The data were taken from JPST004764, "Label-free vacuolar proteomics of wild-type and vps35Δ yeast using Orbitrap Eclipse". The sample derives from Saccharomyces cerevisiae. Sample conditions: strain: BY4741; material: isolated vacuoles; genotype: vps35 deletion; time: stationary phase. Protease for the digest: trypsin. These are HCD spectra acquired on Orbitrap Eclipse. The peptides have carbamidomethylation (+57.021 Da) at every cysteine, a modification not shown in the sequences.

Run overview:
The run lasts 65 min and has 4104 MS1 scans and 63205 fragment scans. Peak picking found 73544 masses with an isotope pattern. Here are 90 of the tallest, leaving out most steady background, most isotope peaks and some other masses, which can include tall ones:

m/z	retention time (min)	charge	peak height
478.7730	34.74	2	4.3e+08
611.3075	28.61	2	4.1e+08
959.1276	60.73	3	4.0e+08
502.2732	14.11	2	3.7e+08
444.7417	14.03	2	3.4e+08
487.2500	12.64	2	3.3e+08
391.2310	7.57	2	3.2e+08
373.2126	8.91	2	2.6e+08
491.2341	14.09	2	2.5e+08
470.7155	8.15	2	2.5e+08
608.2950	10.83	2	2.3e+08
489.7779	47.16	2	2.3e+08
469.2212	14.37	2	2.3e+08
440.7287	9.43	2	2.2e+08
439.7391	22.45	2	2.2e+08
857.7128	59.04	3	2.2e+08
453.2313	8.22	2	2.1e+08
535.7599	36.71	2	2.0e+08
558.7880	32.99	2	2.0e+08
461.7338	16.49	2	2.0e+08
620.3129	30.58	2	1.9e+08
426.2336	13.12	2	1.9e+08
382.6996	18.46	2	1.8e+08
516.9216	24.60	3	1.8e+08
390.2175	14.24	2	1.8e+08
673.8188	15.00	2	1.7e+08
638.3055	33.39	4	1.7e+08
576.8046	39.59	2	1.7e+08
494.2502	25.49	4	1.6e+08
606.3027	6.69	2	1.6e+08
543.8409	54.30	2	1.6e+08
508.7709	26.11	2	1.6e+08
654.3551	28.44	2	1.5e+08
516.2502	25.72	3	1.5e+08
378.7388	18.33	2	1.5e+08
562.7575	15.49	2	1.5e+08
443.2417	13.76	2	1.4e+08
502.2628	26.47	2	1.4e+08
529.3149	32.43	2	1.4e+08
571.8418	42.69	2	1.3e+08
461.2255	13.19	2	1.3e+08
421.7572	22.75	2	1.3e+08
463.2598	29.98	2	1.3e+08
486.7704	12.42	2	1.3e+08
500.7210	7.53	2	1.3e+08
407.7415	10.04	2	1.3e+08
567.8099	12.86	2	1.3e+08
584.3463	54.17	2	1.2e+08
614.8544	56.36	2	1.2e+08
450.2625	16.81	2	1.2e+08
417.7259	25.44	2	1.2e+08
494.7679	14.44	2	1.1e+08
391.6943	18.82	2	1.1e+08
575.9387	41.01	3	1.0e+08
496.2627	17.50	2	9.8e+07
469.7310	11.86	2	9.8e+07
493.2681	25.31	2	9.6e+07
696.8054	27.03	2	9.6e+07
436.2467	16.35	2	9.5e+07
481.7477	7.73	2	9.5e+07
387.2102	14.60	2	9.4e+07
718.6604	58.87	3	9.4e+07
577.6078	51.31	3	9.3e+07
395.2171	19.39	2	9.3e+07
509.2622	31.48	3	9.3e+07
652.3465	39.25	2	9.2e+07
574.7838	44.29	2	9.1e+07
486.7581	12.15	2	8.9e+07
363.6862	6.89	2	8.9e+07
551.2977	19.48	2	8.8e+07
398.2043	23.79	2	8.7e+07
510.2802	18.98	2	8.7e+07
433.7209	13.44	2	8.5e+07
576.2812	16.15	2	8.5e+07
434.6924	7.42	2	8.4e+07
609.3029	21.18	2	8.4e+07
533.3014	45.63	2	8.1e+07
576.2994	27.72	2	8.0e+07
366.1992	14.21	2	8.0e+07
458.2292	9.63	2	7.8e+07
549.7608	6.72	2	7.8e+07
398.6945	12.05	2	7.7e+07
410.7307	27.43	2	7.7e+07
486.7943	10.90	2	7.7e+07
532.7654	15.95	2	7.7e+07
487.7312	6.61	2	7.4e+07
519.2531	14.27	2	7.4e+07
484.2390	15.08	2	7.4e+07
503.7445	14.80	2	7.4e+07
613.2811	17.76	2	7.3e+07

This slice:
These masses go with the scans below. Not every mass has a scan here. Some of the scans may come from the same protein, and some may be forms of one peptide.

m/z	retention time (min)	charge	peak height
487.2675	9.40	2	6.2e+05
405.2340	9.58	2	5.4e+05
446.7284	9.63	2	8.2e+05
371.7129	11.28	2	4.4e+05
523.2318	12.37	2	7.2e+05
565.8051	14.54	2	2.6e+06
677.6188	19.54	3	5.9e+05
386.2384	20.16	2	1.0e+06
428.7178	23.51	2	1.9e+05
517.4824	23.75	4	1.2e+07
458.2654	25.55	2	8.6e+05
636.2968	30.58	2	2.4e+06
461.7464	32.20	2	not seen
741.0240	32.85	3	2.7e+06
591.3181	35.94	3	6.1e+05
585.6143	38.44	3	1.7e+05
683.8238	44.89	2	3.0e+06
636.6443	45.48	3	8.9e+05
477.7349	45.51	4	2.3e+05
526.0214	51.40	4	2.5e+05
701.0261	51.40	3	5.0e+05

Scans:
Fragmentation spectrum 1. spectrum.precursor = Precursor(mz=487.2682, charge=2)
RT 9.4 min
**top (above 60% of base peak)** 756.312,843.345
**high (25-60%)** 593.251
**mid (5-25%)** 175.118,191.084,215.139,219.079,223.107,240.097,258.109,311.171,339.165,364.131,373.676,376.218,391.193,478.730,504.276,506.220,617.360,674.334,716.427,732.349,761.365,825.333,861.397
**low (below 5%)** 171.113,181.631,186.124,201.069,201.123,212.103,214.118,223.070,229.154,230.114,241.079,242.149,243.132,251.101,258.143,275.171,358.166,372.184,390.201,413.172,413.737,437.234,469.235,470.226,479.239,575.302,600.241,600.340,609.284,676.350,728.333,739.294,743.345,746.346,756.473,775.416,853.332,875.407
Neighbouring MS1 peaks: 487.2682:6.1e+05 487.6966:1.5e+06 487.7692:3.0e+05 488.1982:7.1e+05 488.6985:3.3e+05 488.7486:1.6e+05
Sequences that fit:
  EQVLQTQK, probability 99%
From: SAGA complex subunit SPT3 (SPT3, P06844)
Identified fragments: {"a2": 230.114, "b2-H2O": 240.097, "b2-NH3": 241.079, "b2": 258.109, "y2-NH3": 258.143, "y2": 275.171, "b3-H2O": 339.165, "y3": 376.218, "y7-H2O^2": 413.737, "y4": 504.276, "y5-NH3": 600.340, "y5": 617.360, "y6": 716.427}

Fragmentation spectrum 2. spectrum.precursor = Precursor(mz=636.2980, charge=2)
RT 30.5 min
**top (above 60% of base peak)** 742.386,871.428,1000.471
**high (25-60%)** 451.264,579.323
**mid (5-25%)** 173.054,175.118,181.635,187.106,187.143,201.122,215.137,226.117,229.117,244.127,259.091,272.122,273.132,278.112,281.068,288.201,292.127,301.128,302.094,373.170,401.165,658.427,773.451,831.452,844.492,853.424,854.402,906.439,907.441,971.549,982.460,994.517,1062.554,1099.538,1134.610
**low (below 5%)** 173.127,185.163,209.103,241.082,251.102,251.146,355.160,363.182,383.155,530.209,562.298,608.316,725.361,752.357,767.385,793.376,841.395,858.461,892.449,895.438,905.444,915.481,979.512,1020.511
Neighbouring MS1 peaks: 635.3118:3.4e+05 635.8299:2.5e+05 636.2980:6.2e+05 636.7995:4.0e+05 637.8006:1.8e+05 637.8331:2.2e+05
Sequences that fit:
  GDVEEYQYLR, probability 99%
From: Alpha,alpha-trehalose-phosphate synthase [UDP-forming] 56 kDa subunit (TPS1, Q00764)
Identified fragments: {"b2": 173.054, "y1": 175.118, "internal VE-CO": 201.122, "internal VE": 229.117, "internal EE-H2O": 241.082, "a3": 244.127, "internal EE": 259.091, "b3": 272.122, "y2": 288.201, "internal YQ": 292.127, "y5-NH3^2": 363.182, "a4": 373.170, "b4-H2O": 383.155, "b4": 401.165, "y3": 451.264, "b5": 530.209, "y4-NH3": 562.298, "y4": 579.323, "y5-NH3": 725.361, "y5": 742.386, "y6-H2O": 853.424, "y6-NH3": 854.402, "y6": 871.428, "y7-H2O": 982.460, "y7": 1000.471, "y8": 1099.538}

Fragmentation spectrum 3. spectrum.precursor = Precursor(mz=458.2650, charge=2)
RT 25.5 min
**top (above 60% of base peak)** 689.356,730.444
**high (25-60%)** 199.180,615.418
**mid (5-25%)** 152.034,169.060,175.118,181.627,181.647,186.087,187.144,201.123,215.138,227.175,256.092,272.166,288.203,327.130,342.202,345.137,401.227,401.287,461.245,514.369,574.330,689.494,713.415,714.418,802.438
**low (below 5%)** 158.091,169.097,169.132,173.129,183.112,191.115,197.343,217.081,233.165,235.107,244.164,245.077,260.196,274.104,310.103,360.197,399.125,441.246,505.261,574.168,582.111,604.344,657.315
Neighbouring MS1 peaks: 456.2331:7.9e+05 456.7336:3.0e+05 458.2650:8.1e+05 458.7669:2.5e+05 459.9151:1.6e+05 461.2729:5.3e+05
Sequences that fit:
  LIDITNAR, probability 99%
From: Activator of stress genes 1 (ASG1, P40467)
Identified fragments: {"y1-NH3": 158.091, "y1": 175.118, "a2": 199.180, "b2": 227.175, "b3": 342.202, "y3": 360.197, "y4": 461.245, "y5": 574.330, "y6": 689.356, "y7": 802.438}

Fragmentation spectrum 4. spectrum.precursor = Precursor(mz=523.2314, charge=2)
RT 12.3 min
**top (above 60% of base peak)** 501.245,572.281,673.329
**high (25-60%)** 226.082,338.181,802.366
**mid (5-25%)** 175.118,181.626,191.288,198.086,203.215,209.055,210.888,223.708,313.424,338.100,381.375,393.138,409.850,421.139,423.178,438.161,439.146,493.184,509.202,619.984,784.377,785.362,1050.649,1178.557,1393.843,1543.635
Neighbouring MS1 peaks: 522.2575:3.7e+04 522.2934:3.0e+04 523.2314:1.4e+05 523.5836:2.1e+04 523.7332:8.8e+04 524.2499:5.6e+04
Sequences that fit:
  ENETAYYR, probability 99%
From: Putative uncharacterized protein YHR045W (YHR045W, P38775)
Identified fragments: {"y1": 175.118, "b2-H2O": 226.082, "y2": 338.181, "y3": 501.245, "y4": 572.281, "y5": 673.329, "y6": 802.366}

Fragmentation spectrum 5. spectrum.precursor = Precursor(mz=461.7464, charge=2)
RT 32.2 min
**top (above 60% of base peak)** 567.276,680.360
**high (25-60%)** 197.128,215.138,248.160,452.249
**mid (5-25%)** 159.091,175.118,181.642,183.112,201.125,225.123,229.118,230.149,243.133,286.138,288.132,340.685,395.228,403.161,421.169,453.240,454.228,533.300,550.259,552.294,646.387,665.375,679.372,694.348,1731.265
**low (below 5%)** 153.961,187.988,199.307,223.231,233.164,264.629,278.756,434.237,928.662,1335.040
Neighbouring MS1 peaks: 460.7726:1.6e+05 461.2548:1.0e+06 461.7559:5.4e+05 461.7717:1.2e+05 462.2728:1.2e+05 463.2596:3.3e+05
Sequences that fit:
  ELIDGFTK, probability 99%
From: Putative uncharacterized protein YHR045W (YHR045W, P38775)
Identified fragments: {"internal ID-CO": 201.125, "a2": 215.138, "b2-H2O": 225.123, "internal ID": 229.118, "y2-H2O": 230.149, "b2": 243.133, "y2": 248.160, "internal IDG": 286.138, "y6^2": 340.685, "y3": 395.228, "internal DGFT": 421.169, "y4-H2O": 434.237, "y4": 452.249, "y5": 567.276, "y6": 680.360}

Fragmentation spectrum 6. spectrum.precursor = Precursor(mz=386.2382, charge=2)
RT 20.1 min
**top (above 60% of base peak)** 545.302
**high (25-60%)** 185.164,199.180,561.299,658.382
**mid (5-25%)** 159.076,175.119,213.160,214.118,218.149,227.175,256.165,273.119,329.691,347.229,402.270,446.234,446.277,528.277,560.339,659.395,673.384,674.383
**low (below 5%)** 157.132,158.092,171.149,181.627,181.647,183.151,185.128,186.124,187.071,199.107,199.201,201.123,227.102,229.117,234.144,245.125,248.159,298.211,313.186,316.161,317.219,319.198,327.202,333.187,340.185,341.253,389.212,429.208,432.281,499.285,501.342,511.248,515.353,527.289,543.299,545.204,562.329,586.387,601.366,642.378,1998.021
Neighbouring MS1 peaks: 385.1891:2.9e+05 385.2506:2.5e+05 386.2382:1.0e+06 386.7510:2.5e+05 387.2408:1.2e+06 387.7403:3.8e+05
Sequences that fit:
  IIVGVDR, probability 90%
From: Alpha,alpha-trehalose-phosphate synthase [UDP-forming] 56 kDa subunit (TPS1, Q00764)
Identified fragments: {"y1-NH3": 158.092, "y1": 175.119, "internal IV-CO": 185.164, "a2": 199.180, "internal IV": 213.160, "b2": 227.175, "internal VGV": 256.165, "y2-NH3": 273.119, "y6^2": 329.691, "y3": 389.212, "y4-NH3": 429.208, "y4": 446.234, "y5-H2O": 527.289, "y5-NH3": 528.277, "y5": 545.302, "y6": 658.382}

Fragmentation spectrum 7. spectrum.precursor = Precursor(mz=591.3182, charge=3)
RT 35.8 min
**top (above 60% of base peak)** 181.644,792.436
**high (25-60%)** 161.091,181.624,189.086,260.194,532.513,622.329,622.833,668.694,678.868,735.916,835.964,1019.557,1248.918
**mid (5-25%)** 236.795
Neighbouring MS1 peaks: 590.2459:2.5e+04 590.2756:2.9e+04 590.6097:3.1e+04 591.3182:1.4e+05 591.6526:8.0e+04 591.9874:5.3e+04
Sequences that fit:
  TSNIISHETVTSLELK, probability 90%
From: Activator of stress genes 1 (ASG1, P40467)
Identified fragments: {"a2": 161.091, "b2": 189.086, "y2": 260.194, "y11^2": 622.329, "y11^2+i": 622.833, "y12^2": 678.868, "y14^2": 792.436, "y15^2": 835.964, "y9": 1019.557}

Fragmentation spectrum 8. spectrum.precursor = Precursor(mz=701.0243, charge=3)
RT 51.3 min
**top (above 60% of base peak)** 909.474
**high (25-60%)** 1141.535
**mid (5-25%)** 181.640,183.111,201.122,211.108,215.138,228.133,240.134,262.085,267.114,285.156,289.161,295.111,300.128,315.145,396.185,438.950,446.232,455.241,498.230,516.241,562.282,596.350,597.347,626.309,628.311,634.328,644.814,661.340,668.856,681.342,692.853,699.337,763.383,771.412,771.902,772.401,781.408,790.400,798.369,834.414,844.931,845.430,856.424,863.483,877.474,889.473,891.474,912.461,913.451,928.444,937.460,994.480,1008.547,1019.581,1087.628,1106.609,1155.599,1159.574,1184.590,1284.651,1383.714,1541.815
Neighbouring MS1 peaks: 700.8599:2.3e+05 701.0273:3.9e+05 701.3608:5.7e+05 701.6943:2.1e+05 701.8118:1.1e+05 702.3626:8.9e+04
Sequences that fit:
  INGQFGTVEFVPIHFMHK, probability 99%
From: Alpha,alpha-trehalose-phosphate synthase [UDP-forming] 56 kDa subunit (TPS1, Q00764)
Identified fragments: {"internal TV-H2O": 183.111, "internal TV": 201.122, "b2-NH3": 211.108, "b2": 228.133, "b3": 285.156, "internal NGQ": 300.128, "b4-NH3": 396.185, "y7^2": 455.241, "y4": 562.282, "internal PIHFM": 626.309, "y10-NH3^2": 634.328, "y5": 699.337, "y13^2": 771.412, "y14^2": 844.931, "y14^2+i": 845.430, "y7": 909.474, "b9-H2O": 928.444, "y16^2": 937.460, "y17^2": 994.480, "y8": 1008.547, "y9": 1155.599, "y10": 1284.651, "y11": 1383.714, "y13": 1541.815}

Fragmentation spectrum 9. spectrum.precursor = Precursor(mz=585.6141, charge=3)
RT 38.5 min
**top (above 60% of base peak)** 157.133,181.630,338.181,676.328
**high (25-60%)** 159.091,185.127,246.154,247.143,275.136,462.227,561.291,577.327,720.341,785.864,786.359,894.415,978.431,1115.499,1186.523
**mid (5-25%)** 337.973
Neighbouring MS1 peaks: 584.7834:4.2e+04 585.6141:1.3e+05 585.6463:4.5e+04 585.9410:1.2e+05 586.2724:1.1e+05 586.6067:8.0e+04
Sequences that fit:
  AIMGPVAHTNFYDYR, probability 90%
From: Putative uncharacterized protein YHR045W (YHR045W, P38775)
Identified fragments: {"a2": 157.133, "b2": 185.127, "y2": 338.181, "b11-H2O^2": 561.291, "y12^2": 720.341, "y13^2": 785.864, "y13^2+i": 786.359, "y7": 978.431, "y8": 1115.499, "y9": 1186.523}

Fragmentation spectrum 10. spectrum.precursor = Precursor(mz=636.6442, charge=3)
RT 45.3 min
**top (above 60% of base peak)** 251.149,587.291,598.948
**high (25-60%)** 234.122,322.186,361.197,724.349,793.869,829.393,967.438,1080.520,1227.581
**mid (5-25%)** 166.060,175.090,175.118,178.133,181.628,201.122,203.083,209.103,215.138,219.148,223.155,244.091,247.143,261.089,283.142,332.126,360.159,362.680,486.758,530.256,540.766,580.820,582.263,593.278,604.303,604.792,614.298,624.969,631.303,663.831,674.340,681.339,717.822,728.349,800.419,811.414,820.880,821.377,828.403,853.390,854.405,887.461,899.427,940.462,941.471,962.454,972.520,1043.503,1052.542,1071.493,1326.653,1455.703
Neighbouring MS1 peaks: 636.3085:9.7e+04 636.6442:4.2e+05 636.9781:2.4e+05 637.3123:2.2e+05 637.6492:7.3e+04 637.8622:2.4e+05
Sequences that fit:
  LHAMEVFLNEHPEWR, probability 99%
From: Alpha,alpha-trehalose-phosphate synthase [UDP-forming] 56 kDa subunit (TPS1, Q00764)
Identified fragments: {"internal AM-CO": 175.090, "y1": 175.118, "internal AM": 203.083, "internal HA": 209.103, "internal VF-CO": 219.148, "a2": 223.155, "internal NE": 244.091, "internal VF": 247.143, "b2": 251.149, "internal ME": 261.089, "b3": 322.186, "internal AME": 332.126, "internal MEV": 360.159, "y2": 361.197, "y5^2": 362.680, "y8^2": 540.766, "b5": 582.263, "y4": 587.291, "y14^3": 598.948, "y9^2": 614.298, "y10^2": 663.831, "b6": 681.339, "y5": 724.349, "y11^2": 728.349, "y12^2": 793.869, "y13-NH3^2": 820.880, "y13-NH3^2+i": 821.377, "b7": 828.403, "y13^2": 829.393, "y6": 853.390, "y7": 967.438, "y8": 1080.520, "y9": 1227.581, "y10": 1326.653, "y11": 1455.703}

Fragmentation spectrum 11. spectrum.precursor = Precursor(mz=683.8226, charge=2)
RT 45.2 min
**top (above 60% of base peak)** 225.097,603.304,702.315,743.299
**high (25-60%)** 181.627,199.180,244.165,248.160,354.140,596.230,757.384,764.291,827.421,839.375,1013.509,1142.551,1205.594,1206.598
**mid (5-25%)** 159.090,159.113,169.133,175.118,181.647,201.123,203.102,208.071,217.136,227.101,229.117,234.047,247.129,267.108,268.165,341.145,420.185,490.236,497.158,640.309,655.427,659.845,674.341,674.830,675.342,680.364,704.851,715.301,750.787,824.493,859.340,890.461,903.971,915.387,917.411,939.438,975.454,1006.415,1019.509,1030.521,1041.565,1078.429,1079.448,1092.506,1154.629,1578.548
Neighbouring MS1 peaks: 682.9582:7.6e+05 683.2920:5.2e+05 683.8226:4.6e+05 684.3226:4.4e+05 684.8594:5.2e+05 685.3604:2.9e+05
Sequences that fit:
  SHEWFGDFITK, probability 99%
From: CTP-dependent diacylglycerol kinase 1 (DGK1, Q12382)
Identified fragments: {"Imm-W": 159.090, "b2": 225.097, "y2": 248.160, "b3": 354.140, "y10^2": 640.309, "precursor-H2O^2": 674.830, "y6": 680.364, "y7": 827.421, "b7": 859.340, "b8": 1006.415, "y8": 1013.509, "y9": 1142.551}
Probable co-eluting peptide: HEDDVFPENSEIIPAVVHPDSNNR, charge 4, m/z 683.32; its peaks: y1 175.118, b2 267.108, y4 490.236, b5 596.230, y6 702.315, b6 743.299, y7 839.375

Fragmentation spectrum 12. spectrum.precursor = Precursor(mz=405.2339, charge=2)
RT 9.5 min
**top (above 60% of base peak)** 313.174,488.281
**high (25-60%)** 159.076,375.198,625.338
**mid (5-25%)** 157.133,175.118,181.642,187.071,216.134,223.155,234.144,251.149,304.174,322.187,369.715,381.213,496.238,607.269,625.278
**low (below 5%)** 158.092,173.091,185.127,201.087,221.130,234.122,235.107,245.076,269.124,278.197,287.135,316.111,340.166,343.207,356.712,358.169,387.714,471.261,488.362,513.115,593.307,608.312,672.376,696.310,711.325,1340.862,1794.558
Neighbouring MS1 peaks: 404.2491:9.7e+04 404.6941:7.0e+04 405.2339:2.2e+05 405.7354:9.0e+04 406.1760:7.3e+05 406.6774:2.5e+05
Sequences that fit:
  ALHLAER, probability 99%
From: Putative uncharacterized protein YHR045W (YHR045W, P38775)
Identified fragments: {"a2": 157.133, "y1-NH3": 158.092, "internal AE-CO": 173.091, "y1": 175.118, "b2": 185.127, "internal AE": 201.087, "internal LH-CO": 223.155, "internal LH": 251.149, "y2-NH3": 287.135, "b3-H2O": 304.174, "y5^2": 313.174, "b3": 322.187, "y3-NH3": 358.169, "y6^2": 369.715, "y3": 375.198, "y4": 488.281, "y5-NH3": 608.312, "y5": 625.338}

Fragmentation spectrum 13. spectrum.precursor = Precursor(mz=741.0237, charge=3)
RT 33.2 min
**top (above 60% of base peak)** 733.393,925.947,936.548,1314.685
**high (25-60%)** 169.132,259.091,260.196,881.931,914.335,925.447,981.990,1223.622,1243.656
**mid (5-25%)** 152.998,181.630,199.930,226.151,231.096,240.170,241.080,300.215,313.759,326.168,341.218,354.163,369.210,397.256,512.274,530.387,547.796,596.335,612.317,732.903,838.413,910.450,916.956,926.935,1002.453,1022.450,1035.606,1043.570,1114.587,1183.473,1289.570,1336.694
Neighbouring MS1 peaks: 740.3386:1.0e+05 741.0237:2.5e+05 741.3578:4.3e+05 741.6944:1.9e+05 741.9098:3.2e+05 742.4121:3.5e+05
Sequences that fit:
  EEISSSDDDAHVPVTEIHLK, probability 90%
From: CTP-dependent diacylglycerol kinase 1 (DGK1, Q12382)
Identified fragments: {"a2": 231.096, "b2-H2O": 241.080, "b2": 259.091, "y2": 260.196, "b3-H2O": 354.163, "y3": 397.256, "y15^2": 838.413, "y16^2": 881.931, "y17^2": 925.447, "y17^2+i": 925.947, "y8": 936.548, "y18^2": 981.990}

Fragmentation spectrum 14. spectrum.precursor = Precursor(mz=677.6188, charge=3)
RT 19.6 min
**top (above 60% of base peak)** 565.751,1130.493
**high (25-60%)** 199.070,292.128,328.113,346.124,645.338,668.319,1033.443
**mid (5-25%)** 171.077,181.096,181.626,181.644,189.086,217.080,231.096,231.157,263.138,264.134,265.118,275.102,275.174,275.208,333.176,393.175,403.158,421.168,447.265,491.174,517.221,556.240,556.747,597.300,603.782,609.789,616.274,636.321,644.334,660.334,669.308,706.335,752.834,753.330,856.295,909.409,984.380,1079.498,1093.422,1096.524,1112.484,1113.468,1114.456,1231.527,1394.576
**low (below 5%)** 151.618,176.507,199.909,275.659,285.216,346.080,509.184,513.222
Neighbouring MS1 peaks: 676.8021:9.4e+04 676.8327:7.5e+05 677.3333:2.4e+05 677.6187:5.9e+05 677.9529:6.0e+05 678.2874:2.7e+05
Sequences that fit:
  DTEYQYTPPDDNSDDKK, probability 99%
From: Putative uncharacterized protein YHR045W (YHR045W, P38775)
Identified fragments: {"a2": 189.086, "b2-H2O": 199.070, "b2": 217.080, "internal TE": 231.096, "internal YQ-CO": 264.134, "internal YT": 265.118, "y2": 275.208, "internal YQ": 292.128, "b3-H2O": 328.113, "b3": 346.124, "internal QYT": 393.175, "internal EYQ-H2O": 403.158, "internal EYQ": 421.168, "b4-H2O": 491.174, "b4": 509.184, "y9^2": 517.221, "internal YQYT": 556.240, "y10-H2O^2": 556.747, "y10^2": 565.751, "y11^2": 616.274, "y6": 706.335, "y13-H2O^2": 752.834, "y13-NH3^2": 753.330, "y9": 1033.443, "y10-H2O": 1112.484, "y10-NH3": 1113.468, "y10": 1130.493, "y11": 1231.527}

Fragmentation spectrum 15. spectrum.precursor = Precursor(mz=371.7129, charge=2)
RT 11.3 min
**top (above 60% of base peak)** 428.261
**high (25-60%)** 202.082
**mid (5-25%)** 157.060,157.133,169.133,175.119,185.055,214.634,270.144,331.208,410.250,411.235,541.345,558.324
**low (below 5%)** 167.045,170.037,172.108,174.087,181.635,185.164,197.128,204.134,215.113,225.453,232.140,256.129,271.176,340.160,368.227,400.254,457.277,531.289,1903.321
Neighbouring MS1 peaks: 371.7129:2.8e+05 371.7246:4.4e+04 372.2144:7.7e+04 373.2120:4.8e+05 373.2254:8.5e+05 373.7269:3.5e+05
Sequences that fit:
  SNIPVGR, probability 99%
From: Activator of stress genes 1 (ASG1, P40467)
Identified fragments: {"internal PV-CO": 169.133, "a2": 174.087, "y1": 175.119, "b2-NH3": 185.055, "internal PV": 197.128, "b2": 202.082, "y4^2": 214.634, "y2-NH3": 215.113, "y2": 232.140, "y5^2": 271.176, "y3": 331.208, "y4-H2O": 410.250, "y4-NH3": 411.235, "y4": 428.261, "y5": 541.345}

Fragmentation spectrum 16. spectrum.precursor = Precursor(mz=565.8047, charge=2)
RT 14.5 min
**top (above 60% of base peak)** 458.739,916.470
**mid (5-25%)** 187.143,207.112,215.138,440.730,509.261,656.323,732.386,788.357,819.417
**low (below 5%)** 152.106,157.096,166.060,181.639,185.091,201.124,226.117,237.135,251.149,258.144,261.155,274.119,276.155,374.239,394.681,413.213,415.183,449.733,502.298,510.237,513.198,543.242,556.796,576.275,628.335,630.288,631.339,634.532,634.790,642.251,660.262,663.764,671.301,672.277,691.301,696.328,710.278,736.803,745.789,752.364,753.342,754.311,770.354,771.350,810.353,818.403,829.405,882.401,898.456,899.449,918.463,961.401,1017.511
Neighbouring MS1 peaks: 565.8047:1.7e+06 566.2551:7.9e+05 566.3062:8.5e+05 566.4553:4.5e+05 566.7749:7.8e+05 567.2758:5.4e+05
Sequences that fit:
  ITPSTEQLNK, probability 99%
From: Putative uncharacterized protein YHR045W (YHR045W, P38775)
Identified fragments: {"internal PS-CO": 157.096, "internal PS": 185.091, "a2": 187.143, "b2": 215.138, "y2": 261.155, "y3": 374.239, "internal PSTE": 415.183, "y8-H2O^2": 449.733, "y8^2": 458.739, "y4": 502.298, "y9^2": 509.261, "internal PSTEQ": 543.242, "precursor-H2O^2": 556.796, "y5": 631.339, "internal PSTEQL": 656.323, "y6": 732.386, "y7": 819.417, "y8-H2O": 898.456, "y8-NH3": 899.449, "y8": 916.470, "y9": 1017.511}
Probable co-eluting peptide: GSFSGHDDVHNQHSEYLKPDYHEK, charge 5, m/z 566.05; its peaks: y2 276.155, y3 413.213, y4 576.275, y5 691.301, y6 788.357

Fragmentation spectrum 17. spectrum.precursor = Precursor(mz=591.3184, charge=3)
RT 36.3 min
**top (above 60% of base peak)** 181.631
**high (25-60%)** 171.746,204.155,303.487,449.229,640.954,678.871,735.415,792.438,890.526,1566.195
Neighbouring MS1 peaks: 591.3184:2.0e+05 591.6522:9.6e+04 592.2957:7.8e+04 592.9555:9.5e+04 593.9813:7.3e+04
Sequences that fit:
  TSNIISHETVTSLELK, probability 90%
From: Activator of stress genes 1 (ASG1, P40467)
Identified fragments: {"y12^2": 678.871, "y13^2": 735.415, "y14^2": 792.438, "y8": 890.526}

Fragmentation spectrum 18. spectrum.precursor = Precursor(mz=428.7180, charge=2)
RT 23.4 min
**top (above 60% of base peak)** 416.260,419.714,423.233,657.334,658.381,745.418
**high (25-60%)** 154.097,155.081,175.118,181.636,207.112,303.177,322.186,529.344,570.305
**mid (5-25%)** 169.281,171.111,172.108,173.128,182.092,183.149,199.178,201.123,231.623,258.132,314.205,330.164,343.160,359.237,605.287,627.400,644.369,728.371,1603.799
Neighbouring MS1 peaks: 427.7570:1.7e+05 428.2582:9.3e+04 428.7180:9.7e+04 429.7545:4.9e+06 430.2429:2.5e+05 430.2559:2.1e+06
Sequences that fit:
  QASFTFR, probability 99%
From: SAGA complex subunit SPT3 (SPT3, P06844)
Identified fragments: {"a2": 172.108, "y1": 175.118, "b2-H2O": 182.092, "y2": 322.186, "precursor-H2O^2": 419.714, "y3": 423.233, "y4": 570.305, "y5": 657.334, "y6": 728.371}

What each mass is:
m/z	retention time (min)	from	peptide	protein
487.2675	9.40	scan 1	EQVLQTQK	SPT3
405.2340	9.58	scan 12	ALHLAER	YHR045W
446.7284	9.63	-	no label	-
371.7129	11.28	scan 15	SNIPVGR	ASG1
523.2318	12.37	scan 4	ENETAYYR	YHR045W
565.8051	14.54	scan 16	ITPSTEQLNK	YHR045W
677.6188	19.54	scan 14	DTEYQYTPPDDNSDDKK	YHR045W
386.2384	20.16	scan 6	IIVGVDR	TPS1
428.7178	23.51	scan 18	QASFTFR	SPT3
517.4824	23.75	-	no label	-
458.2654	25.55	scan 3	LIDITNAR	ASG1
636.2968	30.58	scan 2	GDVEEYQYLR	TPS1
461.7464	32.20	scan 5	ELIDGFTK	YHR045W
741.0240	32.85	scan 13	EEISSSDDDAHVPVTEIHLK	DGK1
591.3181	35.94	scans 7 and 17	TSNIISHETVTSLELK	ASG1
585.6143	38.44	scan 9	AIMGPVAHTNFYDYR	YHR045W
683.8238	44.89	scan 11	SHEWFGDFITK	DGK1
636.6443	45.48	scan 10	LHAMEVFLNEHPEWR	TPS1
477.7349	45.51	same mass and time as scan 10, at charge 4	LHAMEVFLNEHPEWR	TPS1
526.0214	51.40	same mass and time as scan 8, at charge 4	INGQFGTVEFVPIHFMHK	TPS1
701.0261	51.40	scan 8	INGQFGTVEFVPIHFMHK	TPS1

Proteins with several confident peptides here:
- Scans 1 and 18: 2 peptides of SAGA complex subunit SPT3 (SPT3, P06844). These scans cover residues 201-207 and 256-263 of its 337 residues.
- Scans 2, 6, 8 and 10: 4 peptides of Alpha,alpha-trehalose-phosphate synthase [UDP-forming] 56 kDa subunit (TPS1, Q00764). These scans cover residues 287-293, 304-318, 332-341 and 351-368 of its 495 residues.
- Scans 3, 7, 15 and 17: 3 peptides of Activator of stress genes 1 (ASG1, P40467). These scans cover residues 228-234, 334-341 and 484-499 of its 964 residues.
- Scans 4, 5, 9, 12, 14 and 16: 6 peptides of Putative uncharacterized protein YHR045W (YHR045W, P38775). These scans cover residues 52-59, 226-250, 424-433, 451-465 and 526-532 of its 560 residues.
- Scans 11 and 13: 2 peptides of CTP-dependent diacylglycerol kinase 1 (DGK1, Q12382). These scans cover residues 41-71 of its 290 residues.